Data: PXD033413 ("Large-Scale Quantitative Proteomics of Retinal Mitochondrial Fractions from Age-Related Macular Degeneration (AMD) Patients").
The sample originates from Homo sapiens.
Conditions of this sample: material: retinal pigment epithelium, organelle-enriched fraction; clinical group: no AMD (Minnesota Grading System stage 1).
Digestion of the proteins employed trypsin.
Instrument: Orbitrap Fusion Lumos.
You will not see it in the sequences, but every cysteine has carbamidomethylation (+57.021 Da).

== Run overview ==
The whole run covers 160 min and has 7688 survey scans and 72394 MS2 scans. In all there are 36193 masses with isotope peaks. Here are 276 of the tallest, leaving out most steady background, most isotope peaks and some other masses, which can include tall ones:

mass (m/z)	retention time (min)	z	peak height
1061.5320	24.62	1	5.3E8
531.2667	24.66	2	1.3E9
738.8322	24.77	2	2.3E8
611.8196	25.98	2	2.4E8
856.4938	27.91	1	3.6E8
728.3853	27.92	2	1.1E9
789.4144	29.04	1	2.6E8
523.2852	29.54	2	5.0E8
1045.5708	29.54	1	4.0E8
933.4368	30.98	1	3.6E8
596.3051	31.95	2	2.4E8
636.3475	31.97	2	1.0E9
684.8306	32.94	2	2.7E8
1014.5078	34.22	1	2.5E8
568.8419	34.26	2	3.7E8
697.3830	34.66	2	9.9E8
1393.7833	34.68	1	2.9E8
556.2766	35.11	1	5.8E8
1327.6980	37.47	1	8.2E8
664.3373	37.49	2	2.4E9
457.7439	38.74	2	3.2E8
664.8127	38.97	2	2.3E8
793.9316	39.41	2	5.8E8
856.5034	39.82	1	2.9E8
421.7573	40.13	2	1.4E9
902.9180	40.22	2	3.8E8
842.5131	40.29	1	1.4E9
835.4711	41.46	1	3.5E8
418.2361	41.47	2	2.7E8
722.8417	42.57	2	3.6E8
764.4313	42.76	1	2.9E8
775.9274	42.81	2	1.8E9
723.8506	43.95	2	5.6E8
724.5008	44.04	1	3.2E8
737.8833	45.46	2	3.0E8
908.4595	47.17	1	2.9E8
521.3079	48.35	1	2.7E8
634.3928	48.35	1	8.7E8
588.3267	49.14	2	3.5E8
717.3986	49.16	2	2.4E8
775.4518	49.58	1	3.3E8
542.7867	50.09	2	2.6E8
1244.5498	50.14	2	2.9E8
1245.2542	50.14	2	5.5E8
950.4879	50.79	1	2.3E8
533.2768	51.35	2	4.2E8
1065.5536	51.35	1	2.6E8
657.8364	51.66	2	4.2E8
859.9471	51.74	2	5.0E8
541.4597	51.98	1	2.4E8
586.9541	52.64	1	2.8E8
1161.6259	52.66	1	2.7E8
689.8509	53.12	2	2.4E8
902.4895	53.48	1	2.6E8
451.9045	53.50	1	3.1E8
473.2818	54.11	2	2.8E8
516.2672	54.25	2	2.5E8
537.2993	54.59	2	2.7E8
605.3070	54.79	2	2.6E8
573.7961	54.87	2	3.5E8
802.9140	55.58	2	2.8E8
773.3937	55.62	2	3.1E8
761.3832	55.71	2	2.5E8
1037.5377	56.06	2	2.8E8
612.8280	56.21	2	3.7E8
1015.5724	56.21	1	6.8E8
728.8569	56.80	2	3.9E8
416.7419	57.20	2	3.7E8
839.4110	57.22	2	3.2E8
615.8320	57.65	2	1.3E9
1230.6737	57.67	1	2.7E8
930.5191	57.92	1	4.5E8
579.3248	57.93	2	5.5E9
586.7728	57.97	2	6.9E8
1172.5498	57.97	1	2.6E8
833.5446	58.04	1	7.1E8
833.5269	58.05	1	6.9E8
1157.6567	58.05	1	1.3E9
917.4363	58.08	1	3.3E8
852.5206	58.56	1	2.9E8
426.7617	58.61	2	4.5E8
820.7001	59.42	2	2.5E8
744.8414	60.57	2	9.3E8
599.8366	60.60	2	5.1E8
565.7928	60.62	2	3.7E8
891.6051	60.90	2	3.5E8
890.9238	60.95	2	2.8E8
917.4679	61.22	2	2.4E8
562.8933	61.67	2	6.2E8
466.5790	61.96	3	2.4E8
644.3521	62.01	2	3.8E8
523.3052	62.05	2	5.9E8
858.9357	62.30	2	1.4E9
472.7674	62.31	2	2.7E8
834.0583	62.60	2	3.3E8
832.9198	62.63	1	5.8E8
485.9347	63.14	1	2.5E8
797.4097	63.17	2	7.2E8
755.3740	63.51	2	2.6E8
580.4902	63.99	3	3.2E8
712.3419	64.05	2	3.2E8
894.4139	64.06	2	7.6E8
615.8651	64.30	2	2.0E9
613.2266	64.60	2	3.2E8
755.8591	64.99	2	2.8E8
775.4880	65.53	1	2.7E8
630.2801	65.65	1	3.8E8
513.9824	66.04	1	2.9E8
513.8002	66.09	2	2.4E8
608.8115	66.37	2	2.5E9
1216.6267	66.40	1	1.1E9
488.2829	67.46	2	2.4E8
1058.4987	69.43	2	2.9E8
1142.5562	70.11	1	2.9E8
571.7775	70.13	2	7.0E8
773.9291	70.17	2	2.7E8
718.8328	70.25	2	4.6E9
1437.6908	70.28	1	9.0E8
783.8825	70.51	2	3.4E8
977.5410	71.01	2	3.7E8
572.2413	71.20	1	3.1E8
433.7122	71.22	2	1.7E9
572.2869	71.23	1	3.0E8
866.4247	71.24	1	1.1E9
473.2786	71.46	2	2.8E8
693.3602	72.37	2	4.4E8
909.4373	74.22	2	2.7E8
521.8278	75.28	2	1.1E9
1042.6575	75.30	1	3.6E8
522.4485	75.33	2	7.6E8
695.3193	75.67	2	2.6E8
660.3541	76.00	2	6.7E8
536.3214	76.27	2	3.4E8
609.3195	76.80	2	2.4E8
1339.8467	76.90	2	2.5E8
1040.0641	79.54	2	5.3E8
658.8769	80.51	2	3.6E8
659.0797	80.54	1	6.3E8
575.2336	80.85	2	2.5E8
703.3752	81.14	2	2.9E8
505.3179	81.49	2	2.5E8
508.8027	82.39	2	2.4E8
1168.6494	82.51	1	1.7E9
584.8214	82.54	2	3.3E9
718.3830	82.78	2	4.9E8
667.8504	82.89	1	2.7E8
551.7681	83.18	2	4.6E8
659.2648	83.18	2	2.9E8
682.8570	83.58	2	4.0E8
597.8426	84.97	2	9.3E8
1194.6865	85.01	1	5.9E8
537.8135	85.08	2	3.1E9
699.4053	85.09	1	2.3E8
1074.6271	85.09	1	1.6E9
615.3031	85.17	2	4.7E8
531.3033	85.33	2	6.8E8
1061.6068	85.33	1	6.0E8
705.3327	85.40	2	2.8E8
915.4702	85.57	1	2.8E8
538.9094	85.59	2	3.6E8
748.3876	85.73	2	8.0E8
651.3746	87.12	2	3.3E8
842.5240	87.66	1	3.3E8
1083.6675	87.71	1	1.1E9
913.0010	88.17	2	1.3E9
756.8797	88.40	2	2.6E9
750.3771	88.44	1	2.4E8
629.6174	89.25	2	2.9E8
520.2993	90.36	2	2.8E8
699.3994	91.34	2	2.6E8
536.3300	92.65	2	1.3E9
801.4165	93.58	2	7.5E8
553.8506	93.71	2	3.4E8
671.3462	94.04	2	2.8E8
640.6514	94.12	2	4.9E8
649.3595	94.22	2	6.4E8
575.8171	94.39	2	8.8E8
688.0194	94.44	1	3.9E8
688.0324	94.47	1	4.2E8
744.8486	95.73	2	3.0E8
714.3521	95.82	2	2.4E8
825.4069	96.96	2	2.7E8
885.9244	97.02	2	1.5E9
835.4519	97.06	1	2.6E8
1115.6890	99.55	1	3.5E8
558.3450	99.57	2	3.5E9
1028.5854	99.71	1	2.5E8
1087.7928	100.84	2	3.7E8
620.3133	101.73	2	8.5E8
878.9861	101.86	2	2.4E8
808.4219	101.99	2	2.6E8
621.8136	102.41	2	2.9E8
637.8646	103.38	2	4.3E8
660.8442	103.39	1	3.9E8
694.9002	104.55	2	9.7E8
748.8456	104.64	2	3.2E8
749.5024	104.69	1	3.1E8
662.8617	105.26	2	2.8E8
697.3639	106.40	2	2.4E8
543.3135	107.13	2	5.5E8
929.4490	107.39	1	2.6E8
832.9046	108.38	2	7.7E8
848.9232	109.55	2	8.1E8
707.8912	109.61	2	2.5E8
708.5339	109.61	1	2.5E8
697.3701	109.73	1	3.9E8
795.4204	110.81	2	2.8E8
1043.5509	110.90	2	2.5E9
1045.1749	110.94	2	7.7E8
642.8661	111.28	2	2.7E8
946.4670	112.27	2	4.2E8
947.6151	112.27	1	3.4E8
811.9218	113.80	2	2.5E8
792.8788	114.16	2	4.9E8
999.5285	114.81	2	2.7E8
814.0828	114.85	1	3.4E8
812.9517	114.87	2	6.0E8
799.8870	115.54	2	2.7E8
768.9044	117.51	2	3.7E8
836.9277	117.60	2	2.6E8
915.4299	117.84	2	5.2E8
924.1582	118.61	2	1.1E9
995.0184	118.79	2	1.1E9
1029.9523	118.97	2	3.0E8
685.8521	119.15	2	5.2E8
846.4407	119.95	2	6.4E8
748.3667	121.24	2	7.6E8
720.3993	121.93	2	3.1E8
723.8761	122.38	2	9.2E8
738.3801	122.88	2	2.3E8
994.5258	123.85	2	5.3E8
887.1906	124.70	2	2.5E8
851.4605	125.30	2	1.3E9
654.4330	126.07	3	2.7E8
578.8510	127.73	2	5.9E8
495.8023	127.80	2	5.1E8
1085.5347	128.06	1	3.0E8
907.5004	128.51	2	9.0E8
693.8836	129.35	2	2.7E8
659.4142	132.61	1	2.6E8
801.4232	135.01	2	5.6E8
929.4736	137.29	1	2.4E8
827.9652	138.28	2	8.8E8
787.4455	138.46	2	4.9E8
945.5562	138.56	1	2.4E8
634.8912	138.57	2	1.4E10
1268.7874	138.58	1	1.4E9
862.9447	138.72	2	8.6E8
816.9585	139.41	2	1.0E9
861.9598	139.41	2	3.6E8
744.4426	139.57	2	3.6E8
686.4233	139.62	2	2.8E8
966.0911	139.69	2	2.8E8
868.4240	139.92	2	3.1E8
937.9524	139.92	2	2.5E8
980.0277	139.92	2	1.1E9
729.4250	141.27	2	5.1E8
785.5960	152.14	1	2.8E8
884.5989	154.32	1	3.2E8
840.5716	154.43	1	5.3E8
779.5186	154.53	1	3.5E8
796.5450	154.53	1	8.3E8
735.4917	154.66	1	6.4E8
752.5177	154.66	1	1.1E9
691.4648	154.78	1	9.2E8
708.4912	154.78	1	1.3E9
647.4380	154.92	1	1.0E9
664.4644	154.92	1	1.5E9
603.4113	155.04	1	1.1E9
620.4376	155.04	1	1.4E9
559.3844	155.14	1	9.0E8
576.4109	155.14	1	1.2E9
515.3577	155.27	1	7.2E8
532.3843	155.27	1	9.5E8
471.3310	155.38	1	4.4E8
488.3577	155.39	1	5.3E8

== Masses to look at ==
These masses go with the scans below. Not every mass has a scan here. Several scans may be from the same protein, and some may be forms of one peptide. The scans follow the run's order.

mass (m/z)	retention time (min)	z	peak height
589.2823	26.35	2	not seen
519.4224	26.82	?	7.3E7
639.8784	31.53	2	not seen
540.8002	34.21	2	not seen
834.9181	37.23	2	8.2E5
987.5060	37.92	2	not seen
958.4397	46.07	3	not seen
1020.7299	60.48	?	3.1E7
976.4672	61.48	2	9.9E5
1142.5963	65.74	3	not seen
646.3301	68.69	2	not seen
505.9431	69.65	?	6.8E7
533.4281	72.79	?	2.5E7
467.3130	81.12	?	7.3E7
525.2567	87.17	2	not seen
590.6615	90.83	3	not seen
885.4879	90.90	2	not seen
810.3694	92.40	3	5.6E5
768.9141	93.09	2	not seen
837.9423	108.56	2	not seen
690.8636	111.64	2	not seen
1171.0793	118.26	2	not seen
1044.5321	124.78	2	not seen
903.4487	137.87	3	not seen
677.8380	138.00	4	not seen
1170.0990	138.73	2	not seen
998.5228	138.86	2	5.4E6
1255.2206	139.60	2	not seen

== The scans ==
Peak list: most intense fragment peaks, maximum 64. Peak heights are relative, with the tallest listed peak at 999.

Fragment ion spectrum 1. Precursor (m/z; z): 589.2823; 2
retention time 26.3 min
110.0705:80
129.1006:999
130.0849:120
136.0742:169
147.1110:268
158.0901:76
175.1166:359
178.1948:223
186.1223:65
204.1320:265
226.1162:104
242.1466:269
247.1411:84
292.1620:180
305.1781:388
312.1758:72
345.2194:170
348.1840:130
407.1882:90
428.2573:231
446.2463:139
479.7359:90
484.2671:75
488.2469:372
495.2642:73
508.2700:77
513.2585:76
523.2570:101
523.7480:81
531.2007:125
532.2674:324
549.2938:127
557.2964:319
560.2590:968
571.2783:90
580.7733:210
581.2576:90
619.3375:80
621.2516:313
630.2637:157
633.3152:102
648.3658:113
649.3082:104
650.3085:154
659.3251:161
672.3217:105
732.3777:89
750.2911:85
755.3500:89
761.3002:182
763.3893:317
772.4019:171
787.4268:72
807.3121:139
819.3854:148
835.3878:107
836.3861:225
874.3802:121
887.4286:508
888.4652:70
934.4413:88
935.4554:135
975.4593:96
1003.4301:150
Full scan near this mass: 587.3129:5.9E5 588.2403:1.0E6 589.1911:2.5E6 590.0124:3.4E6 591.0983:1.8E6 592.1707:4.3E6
Marked peaks: 158.0901 [y1-NH3+], 175.1166 [y1+], 428.2573 [y4+], 479.7359 [y8-NH3++], 488.2469 [y8++], 557.2964 [y5+], 621.2516 [b5+], 672.3217 [y6+], 750.2911 [b6+], 807.3121 [b7+], 819.3854 [y7+], 1003.4301 [b9+]
Peptide call: SDRFDEGPVR, confident
From: Phosphatidylinositol N-acetylglucosaminyltransferase subunit Q (PIGQ, Q9BRB3)

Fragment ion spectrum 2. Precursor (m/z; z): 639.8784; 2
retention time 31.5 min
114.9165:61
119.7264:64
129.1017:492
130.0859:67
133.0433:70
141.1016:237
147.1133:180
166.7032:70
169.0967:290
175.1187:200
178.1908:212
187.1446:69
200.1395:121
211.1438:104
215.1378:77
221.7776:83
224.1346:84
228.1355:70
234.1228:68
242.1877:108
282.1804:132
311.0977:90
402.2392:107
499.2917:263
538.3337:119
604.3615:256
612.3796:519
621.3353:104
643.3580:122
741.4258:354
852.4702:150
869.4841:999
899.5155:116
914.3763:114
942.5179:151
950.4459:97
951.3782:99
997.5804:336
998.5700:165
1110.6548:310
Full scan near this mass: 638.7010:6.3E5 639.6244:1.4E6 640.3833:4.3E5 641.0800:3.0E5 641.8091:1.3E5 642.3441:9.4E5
Marked peaks: 141.1016 [a2+], 169.0967 [b2+], 175.1187 [y1+], 200.1395 [QV-CO internal], 211.1438 [PL internal], 228.1355 [QV internal], 242.1877 [LK internal], 282.1804 [b3+], 402.2392 [y3+], 499.2917 [y8++], 538.3337 [b5+], 604.3615 [y10++], 612.3796 [y5+], 741.4258 [y6+], 869.4841 [y7+], 997.5804 [y8+], 1110.6548 [y9+]
Peptide call: APLKQEPLQVR, confident
From: Proton-coupled zinc antiporter SLC30A9, mitochondrial (SLC30A9, Q6PML9)

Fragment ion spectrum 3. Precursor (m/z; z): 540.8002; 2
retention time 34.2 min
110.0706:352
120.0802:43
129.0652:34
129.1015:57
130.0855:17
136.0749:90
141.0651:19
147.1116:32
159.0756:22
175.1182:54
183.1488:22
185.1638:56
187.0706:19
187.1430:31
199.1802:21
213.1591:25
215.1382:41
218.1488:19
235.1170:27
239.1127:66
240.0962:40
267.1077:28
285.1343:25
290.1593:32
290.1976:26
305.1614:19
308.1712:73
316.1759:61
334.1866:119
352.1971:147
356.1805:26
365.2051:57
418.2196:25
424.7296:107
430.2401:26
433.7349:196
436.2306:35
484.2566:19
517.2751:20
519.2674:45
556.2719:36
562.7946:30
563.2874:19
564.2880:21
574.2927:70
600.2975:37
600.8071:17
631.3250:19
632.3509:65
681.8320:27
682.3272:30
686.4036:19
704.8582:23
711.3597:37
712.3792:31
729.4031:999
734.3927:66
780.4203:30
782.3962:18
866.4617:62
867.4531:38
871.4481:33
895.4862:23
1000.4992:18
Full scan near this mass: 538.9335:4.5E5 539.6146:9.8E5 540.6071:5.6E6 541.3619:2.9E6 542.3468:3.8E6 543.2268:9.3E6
Marked peaks: 110.0706 [Imm-H], 141.0651 [TG-H2O internal], 159.0756 [TG internal], 175.1182 [y1+], 187.1430 [a2+], 215.1382 [b2+], 235.1170 [HP internal], 239.1127 [TH internal], 334.1866 [b3-H2O+], 352.1971 [b3+], 365.2051 [y6++], 418.2196 [y3+], 424.7296 [y7-H2O++], 433.7349 [y7++], 484.2566 [y8++], 519.2674 [y4+], 632.3509 [y5+], 712.3792 [y6-NH3+], 729.4031 [y6+], 866.4617 [y7+]
Peptide call: LTHPITGWR, confident
From: Lysophosphatidylcholine acyltransferase 2 (LPCAT2, Q7L5N7)

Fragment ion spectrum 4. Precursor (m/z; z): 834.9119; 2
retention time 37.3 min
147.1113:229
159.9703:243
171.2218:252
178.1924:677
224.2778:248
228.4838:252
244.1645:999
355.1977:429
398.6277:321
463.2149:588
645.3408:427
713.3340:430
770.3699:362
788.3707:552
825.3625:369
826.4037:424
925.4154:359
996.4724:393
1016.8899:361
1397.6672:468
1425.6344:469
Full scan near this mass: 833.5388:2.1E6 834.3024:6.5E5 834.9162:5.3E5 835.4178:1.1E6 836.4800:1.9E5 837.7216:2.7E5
Marked peaks: 147.1113 [y1+], 244.1645 [y2+], 355.1977 [y3-NH3+], 463.2149 [b7++], 645.3408 [y5+], 713.3340 [b11++], 788.3707 [b6+], 826.4037 [precursor-NH3++], 925.4154 [b7+], 1397.6672 [a11+], 1425.6344 [b11+]
Peptide call: ERLEEMHVLCQPK, probable
From: EGF domain-specific O-linked N-acetylglucosamine transferase (EOGT, Q5NDL2)

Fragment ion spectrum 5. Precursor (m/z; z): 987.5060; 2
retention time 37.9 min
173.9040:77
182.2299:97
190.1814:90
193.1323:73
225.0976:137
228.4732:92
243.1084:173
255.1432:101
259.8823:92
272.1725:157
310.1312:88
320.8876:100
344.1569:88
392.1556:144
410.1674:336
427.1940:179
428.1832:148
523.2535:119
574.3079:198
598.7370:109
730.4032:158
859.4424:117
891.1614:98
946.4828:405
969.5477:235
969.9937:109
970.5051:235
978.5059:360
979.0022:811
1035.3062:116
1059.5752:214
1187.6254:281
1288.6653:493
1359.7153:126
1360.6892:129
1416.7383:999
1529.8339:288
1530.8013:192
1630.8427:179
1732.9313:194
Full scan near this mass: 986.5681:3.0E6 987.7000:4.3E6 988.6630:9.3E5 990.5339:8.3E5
Marked peaks: 225.0976 [b2-H2O+], 243.1084 [b2+], 344.1569 [b3+], 427.1940 [b4-H2O+], 428.1832 [b4-NH3+], 574.3079 [y5+], 730.4032 [y6+], 859.4424 [y7+], 946.4828 [y8+], 978.5059 [precursor-H2O++], 979.0022 [precursor-NH3++], 1059.5752 [y9+], 1187.6254 [y10+], 1288.6653 [y11+], 1359.7153 [y12+], 1416.7383 [y13+], 1529.8339 [y14+], 1630.8427 [y15+]
Peptide call: QNTTLGATQLSERPACVK, confident
From: Phosphatidylinositol 4-kinase alpha (PI4KA, P42356)

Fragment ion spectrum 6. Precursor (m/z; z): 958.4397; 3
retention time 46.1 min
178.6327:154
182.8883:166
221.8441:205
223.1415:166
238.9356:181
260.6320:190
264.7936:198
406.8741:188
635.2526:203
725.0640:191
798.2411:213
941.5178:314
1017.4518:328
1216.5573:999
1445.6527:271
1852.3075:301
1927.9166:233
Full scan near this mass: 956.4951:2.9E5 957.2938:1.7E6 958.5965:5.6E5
Marked peaks: 1017.4518 [b11+], 1216.5573 [y11+], 1445.6527 [y13+]
Peptide call: EGTGKTDDAAAPALETQPQGDEEDIASR selected as M+1, possible
From: SPARC-related modular calcium-binding protein 2 (SMOC2, Q9H3U7), if the peptide is right

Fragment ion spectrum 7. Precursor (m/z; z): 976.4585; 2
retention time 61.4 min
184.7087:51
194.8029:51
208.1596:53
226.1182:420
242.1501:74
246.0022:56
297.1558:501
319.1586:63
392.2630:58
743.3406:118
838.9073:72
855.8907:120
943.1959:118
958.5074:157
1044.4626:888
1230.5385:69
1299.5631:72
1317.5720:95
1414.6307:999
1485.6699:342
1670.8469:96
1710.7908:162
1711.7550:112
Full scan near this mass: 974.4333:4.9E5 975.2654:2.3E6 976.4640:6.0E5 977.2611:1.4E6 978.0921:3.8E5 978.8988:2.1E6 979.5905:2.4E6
Marked peaks: 226.1182 [QP internal], 242.1501 [b2+], 297.1558 [PQA internal], 743.3406 [y14++], 855.8907 [y16++], 1044.4626 [y10+], 1230.5385 [y11+], 1299.5631 [y12-H2O+], 1317.5720 [y12+], 1414.6307 [y13+], 1485.6699 [y14+], 1710.7908 [y16+]
Peptide call: LQPQAPSWPAAEEGEGER, probable
From: AP-5 complex subunit beta-1 (AP5B1, Q2VPB7)

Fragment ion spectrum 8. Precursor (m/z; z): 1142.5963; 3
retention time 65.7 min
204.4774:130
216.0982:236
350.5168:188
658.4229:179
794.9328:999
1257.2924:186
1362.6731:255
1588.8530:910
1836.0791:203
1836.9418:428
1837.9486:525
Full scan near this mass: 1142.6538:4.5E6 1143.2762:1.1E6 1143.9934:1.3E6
Marked peaks: no ion series assigned
Peptide call: unidentified

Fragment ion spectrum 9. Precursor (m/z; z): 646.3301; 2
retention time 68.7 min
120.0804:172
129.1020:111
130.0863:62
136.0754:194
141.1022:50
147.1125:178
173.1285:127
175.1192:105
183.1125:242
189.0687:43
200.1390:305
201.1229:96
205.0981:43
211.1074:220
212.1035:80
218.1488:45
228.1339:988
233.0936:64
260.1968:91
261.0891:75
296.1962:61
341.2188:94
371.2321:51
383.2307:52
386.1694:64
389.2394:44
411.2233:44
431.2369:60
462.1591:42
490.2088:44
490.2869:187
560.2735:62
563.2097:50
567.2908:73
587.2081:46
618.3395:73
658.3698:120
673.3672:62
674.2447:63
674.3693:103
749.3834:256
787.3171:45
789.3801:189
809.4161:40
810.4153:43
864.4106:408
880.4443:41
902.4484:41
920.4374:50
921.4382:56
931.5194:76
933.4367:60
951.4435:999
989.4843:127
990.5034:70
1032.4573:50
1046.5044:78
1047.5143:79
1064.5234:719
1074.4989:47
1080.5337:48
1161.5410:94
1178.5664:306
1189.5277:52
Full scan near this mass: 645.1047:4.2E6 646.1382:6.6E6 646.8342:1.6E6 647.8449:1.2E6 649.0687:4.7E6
Marked peaks: 129.1020 [y1-H2O+], 130.0863 [y1-NH3+], 147.1125 [y1+], 173.1285 [LS-CO internal], 183.1125 [LS-H2O internal], 200.1390 [a2+], 201.1229 [LS internal], 211.1074 [b2-NH3+], 228.1339 [b2+], 260.1968 [y2+], 341.2188 [b3+], 371.2321 [y3-H2O+], 389.2394 [y3+], 411.2233 [b4-NH3+], 490.2869 [y4+], 618.3395 [y5+], 749.3834 [y6+], 864.4106 [y7+], 933.4367 [y8-H2O+], 951.4435 [y8+], 1032.4573 [b9+], 1046.5044 [y9-H2O+], 1047.5143 [y9-H2O+ isotope], 1064.5234 [y9+], 1161.5410 [y10-NH3+], 1178.5664 [y10+]
Peptide call: INLSDMQTEIK, confident
From: Vesicle-trafficking protein SEC22a (SEC22A, Q96IW7)

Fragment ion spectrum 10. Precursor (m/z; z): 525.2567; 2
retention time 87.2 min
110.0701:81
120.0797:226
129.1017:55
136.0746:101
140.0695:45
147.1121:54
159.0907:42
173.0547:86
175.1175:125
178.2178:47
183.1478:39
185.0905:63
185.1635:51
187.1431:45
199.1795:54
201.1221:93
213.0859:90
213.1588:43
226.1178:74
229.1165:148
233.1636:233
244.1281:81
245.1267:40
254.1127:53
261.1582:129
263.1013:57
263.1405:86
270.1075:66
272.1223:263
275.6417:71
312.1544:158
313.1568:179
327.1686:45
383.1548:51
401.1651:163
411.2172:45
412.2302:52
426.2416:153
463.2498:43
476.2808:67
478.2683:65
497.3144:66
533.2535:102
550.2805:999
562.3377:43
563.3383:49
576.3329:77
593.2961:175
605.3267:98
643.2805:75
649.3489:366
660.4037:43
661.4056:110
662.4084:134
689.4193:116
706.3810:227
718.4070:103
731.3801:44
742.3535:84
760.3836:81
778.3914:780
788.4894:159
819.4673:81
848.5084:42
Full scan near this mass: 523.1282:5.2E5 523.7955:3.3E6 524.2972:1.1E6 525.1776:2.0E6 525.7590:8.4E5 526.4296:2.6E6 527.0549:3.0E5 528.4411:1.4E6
Marked peaks: 120.0797 [Imm-F], 173.0547 [b2+], 175.1175 [y1+], 201.1221 [VE-CO internal], 229.1165 [VE internal], 244.1281 [a3+], 245.1267 [PF internal], 254.1127 [b3-H2O+], 272.1223 [b3+], 275.6417 [y4++], 383.1548 [b4-H2O+], 401.1651 [b4+], 533.2535 [y4-NH3+], 550.2805 [y4+], 649.3489 [y5+], 760.3836 [y6-H2O+], 778.3914 [y6+]
Peptide call: DGVEVPFMR, confident
From: Phosphatidylinositol 4-kinase alpha (PI4KA, P42356)

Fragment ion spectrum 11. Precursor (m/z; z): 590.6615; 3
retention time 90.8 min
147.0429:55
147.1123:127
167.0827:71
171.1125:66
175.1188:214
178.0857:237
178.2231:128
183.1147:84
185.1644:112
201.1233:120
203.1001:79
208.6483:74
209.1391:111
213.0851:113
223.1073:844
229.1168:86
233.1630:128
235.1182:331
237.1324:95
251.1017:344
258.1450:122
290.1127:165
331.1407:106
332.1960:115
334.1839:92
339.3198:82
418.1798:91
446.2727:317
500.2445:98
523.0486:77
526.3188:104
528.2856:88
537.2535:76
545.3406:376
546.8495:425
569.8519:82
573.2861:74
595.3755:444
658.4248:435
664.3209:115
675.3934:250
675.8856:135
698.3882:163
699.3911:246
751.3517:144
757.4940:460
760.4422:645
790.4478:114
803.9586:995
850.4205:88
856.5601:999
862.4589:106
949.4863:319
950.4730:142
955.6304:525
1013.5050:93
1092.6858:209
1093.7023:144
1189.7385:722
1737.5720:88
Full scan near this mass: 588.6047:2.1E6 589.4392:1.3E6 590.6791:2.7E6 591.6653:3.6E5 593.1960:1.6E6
Marked peaks: 171.1125 [GL internal], 175.1188 [y1+], 183.1147 [TV-H2O internal], 201.1233 [TV internal], 209.1391 [HV-CO internal], 223.1073 [a2+], 235.1182 [PH internal], 237.1324 [HV internal], 251.1017 [b2+], 258.1450 [SGL internal], 290.1127 [b3-H2O+], 331.1407 [GLC internal], 446.2727 [y4+], 545.3406 [y5+], 546.8495 [y10++], 595.3755 [y11++], 658.4248 [y6+], 675.3934 [y12++], 757.4940 [y7+], 760.4422 [y14++], 803.9586 [y15++], 856.5601 [y8+], 955.6304 [y9+], 1092.6858 [y10+], 1189.7385 [y11+]
Peptide call: YSGLCPHVVVLVATVR, confident
From: C-1-tetrahydrofolate synthase, cytoplasmic (MTHFD1, P11586)

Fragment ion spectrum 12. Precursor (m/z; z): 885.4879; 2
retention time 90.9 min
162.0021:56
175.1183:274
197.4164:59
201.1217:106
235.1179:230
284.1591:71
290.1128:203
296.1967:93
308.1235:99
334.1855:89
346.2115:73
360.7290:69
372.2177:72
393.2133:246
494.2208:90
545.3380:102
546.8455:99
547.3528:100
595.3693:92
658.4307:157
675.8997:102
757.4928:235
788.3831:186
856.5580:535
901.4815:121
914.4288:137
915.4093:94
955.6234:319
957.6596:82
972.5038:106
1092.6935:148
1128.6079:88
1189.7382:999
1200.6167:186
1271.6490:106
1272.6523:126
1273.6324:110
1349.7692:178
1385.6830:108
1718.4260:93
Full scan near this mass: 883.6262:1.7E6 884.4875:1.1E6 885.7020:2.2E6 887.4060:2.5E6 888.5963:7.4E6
The same neutral mass as scan 11, in a different charge state and at about the same time. The peaks in common include scan 11's y6+, y7+, y8+, y9+, y10+, y10++, y11+ and y11++.
Marked peaks: 175.1183 [y1+], 201.1217 [TV internal], 235.1179 [PH internal], 290.1128 [b3-H2O+], 308.1235 [b3+], 334.1855 [PHV internal], 545.3380 [y5+], 546.8455 [y10++], 595.3693 [y11++], 658.4307 [y6+], 757.4928 [y7+], 856.5580 [y8+], 955.6234 [y9+], 1092.6935 [y10+], 1189.7382 [y11+], 1349.7692 [y12+]
Peptide call: YSGLCPHVVVLVATVR, confident
From: C-1-tetrahydrofolate synthase, cytoplasmic (MTHFD1, P11586)

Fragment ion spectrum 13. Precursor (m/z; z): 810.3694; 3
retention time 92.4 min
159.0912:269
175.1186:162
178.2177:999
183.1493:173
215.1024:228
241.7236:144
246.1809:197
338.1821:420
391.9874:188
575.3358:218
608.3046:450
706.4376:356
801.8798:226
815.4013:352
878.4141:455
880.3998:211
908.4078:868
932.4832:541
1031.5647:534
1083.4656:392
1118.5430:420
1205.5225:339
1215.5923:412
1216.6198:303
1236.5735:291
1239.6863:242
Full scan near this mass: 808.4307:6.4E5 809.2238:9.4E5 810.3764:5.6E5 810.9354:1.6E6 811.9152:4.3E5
Marked peaks: 159.0912 [Imm-W], 175.1186 [y1+], 338.1821 [y2+], 608.3046 [y11++], 908.4078 [y8+], 1083.4656 [b9+], 1118.5430 [y10+], 1215.5923 [y11+]
Peptide call: VLGHSDQCWMPPLPSPSSDYR, probable
From: Protocadherin-18 (PCDH18, Q9HCL0)

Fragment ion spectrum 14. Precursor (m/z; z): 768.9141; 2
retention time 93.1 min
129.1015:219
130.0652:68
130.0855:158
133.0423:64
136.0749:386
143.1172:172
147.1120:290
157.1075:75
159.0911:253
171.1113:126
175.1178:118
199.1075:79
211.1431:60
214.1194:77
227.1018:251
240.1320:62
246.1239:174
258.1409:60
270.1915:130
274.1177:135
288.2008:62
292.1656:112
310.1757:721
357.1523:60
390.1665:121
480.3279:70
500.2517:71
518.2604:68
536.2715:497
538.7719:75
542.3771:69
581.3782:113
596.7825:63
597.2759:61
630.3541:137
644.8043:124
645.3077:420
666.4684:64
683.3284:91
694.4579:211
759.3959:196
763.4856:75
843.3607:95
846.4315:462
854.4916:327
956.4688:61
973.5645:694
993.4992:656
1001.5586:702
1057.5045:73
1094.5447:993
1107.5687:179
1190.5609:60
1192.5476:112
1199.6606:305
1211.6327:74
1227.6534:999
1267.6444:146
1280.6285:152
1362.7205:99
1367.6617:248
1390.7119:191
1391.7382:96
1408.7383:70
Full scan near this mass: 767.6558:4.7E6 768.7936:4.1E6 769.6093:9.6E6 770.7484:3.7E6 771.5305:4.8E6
Marked peaks: 129.1015 [y1-H2O+], 130.0855 [y1-NH3+], 133.0423 [Imm-C(cam)], 136.0749 [Imm-Y], 147.1120 [y1+], 199.1075 [PE-CO internal], 211.1431 [IP internal], 227.1018 [PE internal], 270.1915 [b2+], 292.1656 [y2-H2O+], 310.1757 [y2+], 390.1665 [PEY internal], 480.3279 [b4+], 518.2604 [y4-H2O+], 536.2715 [y4+], 581.3782 [b5+], 666.4684 [a6+], 683.3284 [y5+], 694.4579 [b6+], 843.3607 [y6+], 854.4916 [b7+], 956.4688 [y7+], 973.5645 [a8+], 1001.5586 [b8+], 1057.5045 [y8+], 1199.6606 [a10+], 1227.6534 [b10+], 1267.6444 [y10+], 1362.7205 [y11-H2O+], 1390.7119 [b11+]
Peptide call: RIPLTICFPEYK, confident
From: Guanine nucleotide-binding protein G(z) subunit alpha (GNAZ, P19086)
Apparently also in the isolation window: AVSWTFSEENVIR, charge 2, m/z 769.38; its peaks: 171.1113 [b2+], 175.1178 [y1+], 288.2008 [y2+], 630.3541 [y5+], 759.3959 [y6+], 846.4315 [y7+], 993.4992 [y8+], 1094.5447 [y9+], 1280.6285 [y10+], 1367.6617 [y11+]

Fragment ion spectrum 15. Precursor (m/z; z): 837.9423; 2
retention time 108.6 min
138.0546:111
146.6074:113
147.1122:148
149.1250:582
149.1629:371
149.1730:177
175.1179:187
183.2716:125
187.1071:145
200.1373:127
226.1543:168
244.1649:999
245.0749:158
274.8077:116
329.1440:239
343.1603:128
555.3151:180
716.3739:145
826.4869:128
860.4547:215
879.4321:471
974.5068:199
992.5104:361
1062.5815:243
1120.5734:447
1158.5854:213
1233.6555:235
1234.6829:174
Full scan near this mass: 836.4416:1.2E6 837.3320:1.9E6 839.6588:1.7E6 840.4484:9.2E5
Marked peaks: 175.1179 [y1+], 187.1071 [a2+], 329.1440 [b3+], 343.1603 [DNL internal], 555.3151 [b5+], 879.4321 [y8+], 974.5068 [y9-H2O+], 992.5104 [y9+], 1120.5734 [y10+], 1233.6555 [y11+]
Peptide call: VDNLLQLGFTAQEAR, probable
From: NEDD8 ultimate buster 1 (NUB1, Q9Y5A7)

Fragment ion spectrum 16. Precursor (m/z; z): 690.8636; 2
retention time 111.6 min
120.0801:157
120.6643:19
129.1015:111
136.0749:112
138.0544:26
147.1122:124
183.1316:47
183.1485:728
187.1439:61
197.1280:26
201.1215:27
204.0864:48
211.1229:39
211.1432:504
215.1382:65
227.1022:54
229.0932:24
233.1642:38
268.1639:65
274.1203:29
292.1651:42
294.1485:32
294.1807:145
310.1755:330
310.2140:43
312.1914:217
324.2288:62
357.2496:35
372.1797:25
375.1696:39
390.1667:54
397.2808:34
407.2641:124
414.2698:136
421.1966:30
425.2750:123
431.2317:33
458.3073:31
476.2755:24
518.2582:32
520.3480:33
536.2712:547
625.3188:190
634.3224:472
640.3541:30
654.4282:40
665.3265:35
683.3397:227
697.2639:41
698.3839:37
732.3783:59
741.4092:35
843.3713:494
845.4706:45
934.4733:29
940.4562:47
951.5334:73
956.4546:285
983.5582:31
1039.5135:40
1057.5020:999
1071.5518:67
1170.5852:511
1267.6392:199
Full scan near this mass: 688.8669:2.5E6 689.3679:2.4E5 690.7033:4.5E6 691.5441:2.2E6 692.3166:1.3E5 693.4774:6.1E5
Compared with scan 14, this peptide measures about 156.10 Da lighter. Shared peaks include that scan's y1+, y2+, y4+, y5+, y6+, y7+, y8+ and y10+. Shifted by that mass: scan 14's b4+ to 324.2288 (b3+ here), b5+ to 425.2750 (b4+ here), b7+ to 698.3839 (b6+ here), b10+ to 1071.5518 (b9+ here).
Marked peaks: 120.0801 [Imm-F], 129.1015 [y1-H2O+], 136.0749 [Imm-Y], 147.1122 [y1+], 183.1485 [a2+], 187.1439 [LT-CO internal], 197.1280 [LT-H2O internal], 211.1432 [b2+], 215.1382 [LT internal], 227.1022 [PE internal], 274.1203 [IC internal], 292.1651 [y2-H2O+], 294.1807 [PLT-H2O internal], 310.1755 [y2+], 312.1914 [PLT internal], 324.2288 [b3+], 375.1696 [TIC internal], 390.1667 [PEY internal], 397.2808 [a4+], 407.2641 [b4-H2O+], 425.2750 [b4+], 518.2582 [y4-H2O+], 520.3480 [b5-H2O+], 536.2712 [y4+], 625.3188 [y10-H2O++], 634.3224 [y10++], 665.3265 [y5-H2O+], 683.3397 [y5+], 698.3839 [b6+], 732.3783 [PLTICF internal], 843.3713 [y6+], 956.4546 [y7+], 1057.5020 [y8+], 1071.5518 [b9+], 1170.5852 [y9+], 1267.6392 [y10+]
Peptide call: IPLTICFPEYK, confident
From: Guanine nucleotide-binding protein G(z) subunit alpha (GNAZ, P19086)

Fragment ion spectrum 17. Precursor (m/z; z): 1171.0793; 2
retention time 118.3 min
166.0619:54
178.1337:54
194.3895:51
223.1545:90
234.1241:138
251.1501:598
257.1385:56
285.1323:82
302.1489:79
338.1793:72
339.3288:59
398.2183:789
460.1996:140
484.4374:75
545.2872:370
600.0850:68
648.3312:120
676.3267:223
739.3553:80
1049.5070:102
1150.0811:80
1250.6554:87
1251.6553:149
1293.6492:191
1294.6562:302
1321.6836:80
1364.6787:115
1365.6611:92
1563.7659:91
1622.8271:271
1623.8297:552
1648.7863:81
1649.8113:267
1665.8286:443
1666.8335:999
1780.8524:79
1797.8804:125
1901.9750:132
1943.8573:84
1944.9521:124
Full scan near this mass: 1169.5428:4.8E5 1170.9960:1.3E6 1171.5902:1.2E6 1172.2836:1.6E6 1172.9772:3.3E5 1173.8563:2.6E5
Marked peaks: 223.1545 [a2+], 251.1501 [b2+], 302.1489 [PGF internal], 338.1793 [y2+], 398.2183 [b3+], 545.2872 [b4+], 648.3312 [a5+], 676.3267 [b5+], 1293.6492 [y11+], 1294.6562 [y11+ isotope], 1364.6787 [y12+], 1648.7863 [y15-NH3+], 1665.8286 [y15+]
Peptide call: LHFFMPGFAPLTSR[Deamidated]GSQQYR, likely; or LHFFMPGFAPLTSRGSQQ[Deamidated]YR, unlikely
These differ only in where the modification sits.
From: Tubulin beta-4B chain (TUBB4B, P68371) (or a close relative)

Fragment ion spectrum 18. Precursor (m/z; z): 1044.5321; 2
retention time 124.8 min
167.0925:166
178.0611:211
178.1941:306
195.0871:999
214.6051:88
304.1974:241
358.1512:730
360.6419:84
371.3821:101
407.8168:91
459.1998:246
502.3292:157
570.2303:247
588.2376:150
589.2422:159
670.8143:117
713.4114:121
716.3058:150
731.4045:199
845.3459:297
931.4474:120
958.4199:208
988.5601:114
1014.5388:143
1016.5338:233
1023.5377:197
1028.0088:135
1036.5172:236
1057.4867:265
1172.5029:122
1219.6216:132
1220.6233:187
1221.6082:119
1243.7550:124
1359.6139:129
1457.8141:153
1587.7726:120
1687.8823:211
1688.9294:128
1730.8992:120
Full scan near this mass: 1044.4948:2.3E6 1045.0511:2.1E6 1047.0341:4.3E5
Marked peaks: 167.0925 [a2+], 195.0871 [b2+], 304.1974 [y2+], 358.1512 [b3+], 459.1998 [b4+], 502.3292 [y4+], 570.2303 [b5-H2O+], 588.2376 [b5+], 670.8143 [b13-H2O++], 713.4114 [y6-NH3+], 716.3058 [b7+], 845.3459 [b8+], 958.4199 [b9+], 1014.5388 [y9-NH3+], 1057.4867 [b10+], 1172.5029 [b11+], 1730.8992 [y16+]
Peptide call: GHYTEGAELVDSVLDVVR[Deamidated]K, probable
From: Tubulin beta-4B chain (TUBB4B, P68371) (or a close relative)

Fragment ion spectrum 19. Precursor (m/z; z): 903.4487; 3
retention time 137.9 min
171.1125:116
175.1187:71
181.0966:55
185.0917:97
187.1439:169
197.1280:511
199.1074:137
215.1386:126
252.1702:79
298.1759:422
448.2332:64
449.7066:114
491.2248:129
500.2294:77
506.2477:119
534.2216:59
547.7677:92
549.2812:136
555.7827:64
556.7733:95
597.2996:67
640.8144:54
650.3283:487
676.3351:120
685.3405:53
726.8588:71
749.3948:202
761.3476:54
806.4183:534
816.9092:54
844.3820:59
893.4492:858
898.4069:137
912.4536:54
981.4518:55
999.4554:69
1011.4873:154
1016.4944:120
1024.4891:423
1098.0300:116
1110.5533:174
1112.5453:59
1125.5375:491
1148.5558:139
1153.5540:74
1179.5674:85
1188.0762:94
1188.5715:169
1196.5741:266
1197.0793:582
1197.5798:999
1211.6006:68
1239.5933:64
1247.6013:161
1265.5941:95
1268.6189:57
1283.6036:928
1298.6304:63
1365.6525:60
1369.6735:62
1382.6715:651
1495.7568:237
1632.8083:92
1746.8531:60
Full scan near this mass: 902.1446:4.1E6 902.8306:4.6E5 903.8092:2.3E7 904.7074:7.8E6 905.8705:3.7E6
Marked peaks: 171.1125 [TP-CO internal], 175.1187 [y1+], 181.0966 [TP-H2O internal], 187.1439 [a2+], 197.1280 [b2-H2O+], 199.1074 [TP internal], 215.1386 [b2+], 298.1759 [b3-H2O+], 448.2332 [y3+], 534.2216 [PTYGD internal], 549.2812 [y4+], 650.3283 [y5+], 749.3948 [y6+], 806.4183 [y7+], 816.9092 [y15++], 893.4492 [y8+], 1016.4944 [y19++], 1024.4891 [y9+], 1098.0300 [y20++], 1125.5375 [y10+], 1148.5558 [y21++], 1188.0762 [y22-H2O++], 1188.5715 [y22-NH3++], 1196.5741 [y11+], 1197.0793 [y22++], 1197.5798 [y22++ isotope], 1247.6013 [y23++], 1265.5941 [y12-H2O+], 1283.6036 [y12+], 1365.6525 [y13-NH3+], 1382.6715 [y13+], 1495.7568 [y14+], 1632.8083 [y15+], 1746.8531 [y16+]
Peptide call: LTTPTYGDLNHLVSATMSGVTTCLR, confident
From: Tubulin beta-4B chain (TUBB4B, P68371) (or a close relative)

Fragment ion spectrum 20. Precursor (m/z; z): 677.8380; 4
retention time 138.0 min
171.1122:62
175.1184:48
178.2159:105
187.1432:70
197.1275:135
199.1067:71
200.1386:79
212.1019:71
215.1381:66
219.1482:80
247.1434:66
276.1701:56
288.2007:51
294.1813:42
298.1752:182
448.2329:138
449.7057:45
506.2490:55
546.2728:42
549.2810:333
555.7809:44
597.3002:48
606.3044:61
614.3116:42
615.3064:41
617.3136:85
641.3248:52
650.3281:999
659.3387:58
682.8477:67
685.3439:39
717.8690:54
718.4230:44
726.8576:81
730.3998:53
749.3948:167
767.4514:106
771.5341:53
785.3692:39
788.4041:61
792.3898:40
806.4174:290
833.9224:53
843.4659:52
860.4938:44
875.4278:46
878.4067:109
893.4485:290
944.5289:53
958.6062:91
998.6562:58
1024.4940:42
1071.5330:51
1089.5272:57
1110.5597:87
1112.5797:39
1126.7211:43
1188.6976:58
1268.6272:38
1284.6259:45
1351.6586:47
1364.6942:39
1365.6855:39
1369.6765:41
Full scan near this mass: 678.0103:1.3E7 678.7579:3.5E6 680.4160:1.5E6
The same neutral mass as scan 19, at another charge and at about the same time. Shared peaks include that scan's y1+, y3+, y4+, y5+, y6+, y7+, y8+ and y9+.
Marked peaks: 171.1122 [TP-CO internal], 175.1184 [y1+], 187.1432 [a2+], 197.1275 [b2-H2O+], 199.1067 [TP internal], 215.1381 [b2+], 288.2007 [y2+], 298.1752 [b3-H2O+], 448.2329 [y3+], 549.2810 [y4+], 650.3281 [y5+], 659.3387 [b6-H2O+], 749.3948 [y6+], 788.4041 [y7-H2O+], 806.4174 [y7+], 833.9224 [b16-H2O++], 893.4485 [y8+], 1024.4940 [y9+], 1071.5330 [b21-H2O++], 1089.5272 [y20-NH3++]
Peptide call: LTTPTYGDLNHLVSATMSGVTTCLR, probable
From: Tubulin beta-4B chain (TUBB4B, P68371) (or a close relative)

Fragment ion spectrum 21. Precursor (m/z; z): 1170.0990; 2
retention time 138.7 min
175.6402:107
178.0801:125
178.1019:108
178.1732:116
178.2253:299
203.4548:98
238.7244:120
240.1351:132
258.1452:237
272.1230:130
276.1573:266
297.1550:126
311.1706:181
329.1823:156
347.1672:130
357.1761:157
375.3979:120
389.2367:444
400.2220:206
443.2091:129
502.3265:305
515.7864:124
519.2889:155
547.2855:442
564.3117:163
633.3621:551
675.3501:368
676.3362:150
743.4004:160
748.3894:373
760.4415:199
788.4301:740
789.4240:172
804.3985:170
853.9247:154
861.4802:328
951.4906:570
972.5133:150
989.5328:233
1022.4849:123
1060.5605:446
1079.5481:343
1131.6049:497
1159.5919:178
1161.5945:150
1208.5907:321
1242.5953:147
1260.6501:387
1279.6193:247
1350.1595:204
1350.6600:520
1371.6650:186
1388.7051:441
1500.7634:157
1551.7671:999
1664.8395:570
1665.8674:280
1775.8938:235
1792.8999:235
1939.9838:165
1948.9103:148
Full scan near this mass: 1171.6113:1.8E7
Marked peaks: 258.1452 [y2-H2O+], 272.1230 [AEA internal], 276.1573 [y2+], 311.1706 [b3-H2O+], 329.1823 [b3+], 357.1761 [QLD internal], 389.2367 [y3+], 400.2220 [b4+], 502.3265 [y4+], 519.2889 [a5+], 547.2855 [b5+], 633.3621 [y5+], 675.3501 [b6+], 748.3894 [y6+], 788.4301 [b7+], 853.9247 [b15++], 861.4802 [y7+], 951.4906 [b8+], 972.5133 [y8-NH3+], 989.5328 [y8+], 1060.5605 [y9+], 1079.5481 [b9+], 1131.6049 [y10+], 1161.5945 [precursor-NH3++], 1208.5907 [b10+], 1260.6501 [y11+], 1279.6193 [b11+], 1350.6600 [b12+], 1371.6650 [y12-NH3+], 1388.7051 [y12+], 1551.7671 [y13+], 1664.8395 [y14+], 1775.8938 [y15-NH3+], 1792.8999 [y15+], 1939.9838 [y16+]
Peptide call: KAEAFQLYQEAAQLDMLLEK, confident
From: Flotillin-1 (FLOT1, O75955)

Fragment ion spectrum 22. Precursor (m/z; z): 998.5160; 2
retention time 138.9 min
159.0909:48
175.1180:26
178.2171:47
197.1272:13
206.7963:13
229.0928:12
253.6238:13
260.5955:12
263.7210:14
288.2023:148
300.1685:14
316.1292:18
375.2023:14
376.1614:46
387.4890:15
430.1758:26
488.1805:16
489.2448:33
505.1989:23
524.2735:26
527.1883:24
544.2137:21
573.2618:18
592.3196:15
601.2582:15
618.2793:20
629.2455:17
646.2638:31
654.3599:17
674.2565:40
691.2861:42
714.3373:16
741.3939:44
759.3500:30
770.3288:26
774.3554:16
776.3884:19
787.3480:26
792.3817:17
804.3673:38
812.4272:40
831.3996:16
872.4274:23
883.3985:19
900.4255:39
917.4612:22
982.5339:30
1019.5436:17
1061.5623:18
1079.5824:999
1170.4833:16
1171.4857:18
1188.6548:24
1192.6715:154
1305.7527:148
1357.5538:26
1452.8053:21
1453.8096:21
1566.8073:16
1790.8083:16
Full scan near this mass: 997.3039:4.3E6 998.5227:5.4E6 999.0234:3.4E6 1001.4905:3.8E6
Marked peaks: 159.0909 [Imm-W], 175.1180 [y1+], 229.0928 [NN internal], 288.2023 [y2+], 316.1292 [b2+], 375.2023 [NFL internal], 376.1614 [NNF internal], 430.1758 [b3+], 489.2448 [NNFL internal], 527.1883 [b4-NH3+], 544.2137 [b4+], 654.3599 [y6+], 674.2565 [b5-NH3+], 691.2861 [b5+], 741.3939 [y7+], 787.3480 [b6-NH3+], 804.3673 [b6+], 812.4272 [y8+], 900.4255 [b7-NH3+], 917.4612 [b7+], 982.5339 [y10+], 1061.5623 [y11-H2O+], 1079.5824 [y11+], 1192.6715 [y12+], 1305.7527 [y13+], 1452.8053 [y14+], 1453.8096 [y14+ isotope]
Peptide call: WENNFLIPGLASGPPDLR, confident
From: Rab3 GTPase-activating protein catalytic subunit (RAB3GAP1, Q15042)

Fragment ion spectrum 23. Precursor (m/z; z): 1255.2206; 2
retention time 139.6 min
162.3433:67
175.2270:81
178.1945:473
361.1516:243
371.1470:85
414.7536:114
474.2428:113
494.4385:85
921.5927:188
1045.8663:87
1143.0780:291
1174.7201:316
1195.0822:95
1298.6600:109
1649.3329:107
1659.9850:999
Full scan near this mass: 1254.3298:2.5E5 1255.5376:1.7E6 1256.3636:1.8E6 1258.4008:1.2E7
Marked peaks: 361.1516 [b3+], 474.2428 [b4+], 921.5927 [y8+], 1174.7201 [y11+], 1659.9850 [y16+]
Peptide call: SCLITFKPGAFIPGVPVQPVLLR, possible
From: Lysophosphatidylcholine acyltransferase 2 (LPCAT2, Q7L5N7), if the peptide is right

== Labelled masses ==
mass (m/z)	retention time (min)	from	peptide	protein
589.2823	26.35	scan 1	SDRFDEGPVR	PIGQ
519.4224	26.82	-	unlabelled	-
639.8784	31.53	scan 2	APLKQEPLQVR	SLC30A9
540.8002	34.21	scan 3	LTHPITGWR	LPCAT2
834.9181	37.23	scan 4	ERLEEMHVLCQPK	EOGT
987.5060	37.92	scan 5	QNTTLGATQLSERPACVK	PI4KA
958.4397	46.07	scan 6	EGTGKTDDAAAPALETQPQGDEEDIASR selected as M+1 (uncertain)	SMOC2, if the peptide is right
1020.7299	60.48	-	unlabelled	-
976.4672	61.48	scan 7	LQPQAPSWPAAEEGEGER	AP5B1
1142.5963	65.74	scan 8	unlabelled	-
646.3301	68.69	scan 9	INLSDMQTEIK	SEC22A
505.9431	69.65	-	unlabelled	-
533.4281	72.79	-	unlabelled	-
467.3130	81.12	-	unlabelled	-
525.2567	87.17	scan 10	DGVEVPFMR	PI4KA
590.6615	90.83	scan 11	YSGLCPHVVVLVATVR	MTHFD1
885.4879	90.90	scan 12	YSGLCPHVVVLVATVR	MTHFD1
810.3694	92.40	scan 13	VLGHSDQCWMPPLPSPSSDYR	PCDH18
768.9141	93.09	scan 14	RIPLTICFPEYK	GNAZ
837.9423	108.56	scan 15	VDNLLQLGFTAQEAR	NUB1
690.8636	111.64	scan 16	IPLTICFPEYK	GNAZ
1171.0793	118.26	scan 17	LHFFMPGFAPLTSR[Deamidated]GSQQYR (site uncertain)	TUBB4B (or a close relative)
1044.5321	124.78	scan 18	GHYTEGAELVDSVLDVVR[Deamidated]K	TUBB4B (or a close relative)
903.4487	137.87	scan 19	LTTPTYGDLNHLVSATMSGVTTCLR	TUBB4B (or a close relative)
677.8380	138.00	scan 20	LTTPTYGDLNHLVSATMSGVTTCLR	TUBB4B (or a close relative)
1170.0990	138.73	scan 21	KAEAFQLYQEAAQLDMLLEK	FLOT1
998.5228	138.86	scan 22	WENNFLIPGLASGPPDLR	RAB3GAP1
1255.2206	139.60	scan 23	SCLITFKPGAFIPGVPVQPVLLR (uncertain)	LPCAT2, if the peptide is right

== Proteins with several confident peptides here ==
- Scans 5 and 10: 2 peptides of Phosphatidylinositol 4-kinase alpha (PI4KA, P42356). These scans cover residues 1116-1133 and 1242-1250 of its 2102 residues.
- Scans 14 and 16: 2 peptides of Guanine nucleotide-binding protein G(z) subunit alpha (GNAZ, P19086). These scans cover residues 281-292 of its 355 residues.
- Scans 17, 18, 19 and 20: 3 peptides of Tubulin beta-4B chain (TUBB4B, P68371). These scans cover residues 104-122, 217-241 and 263-282 of its 445 residues. Each could also come from a close relative.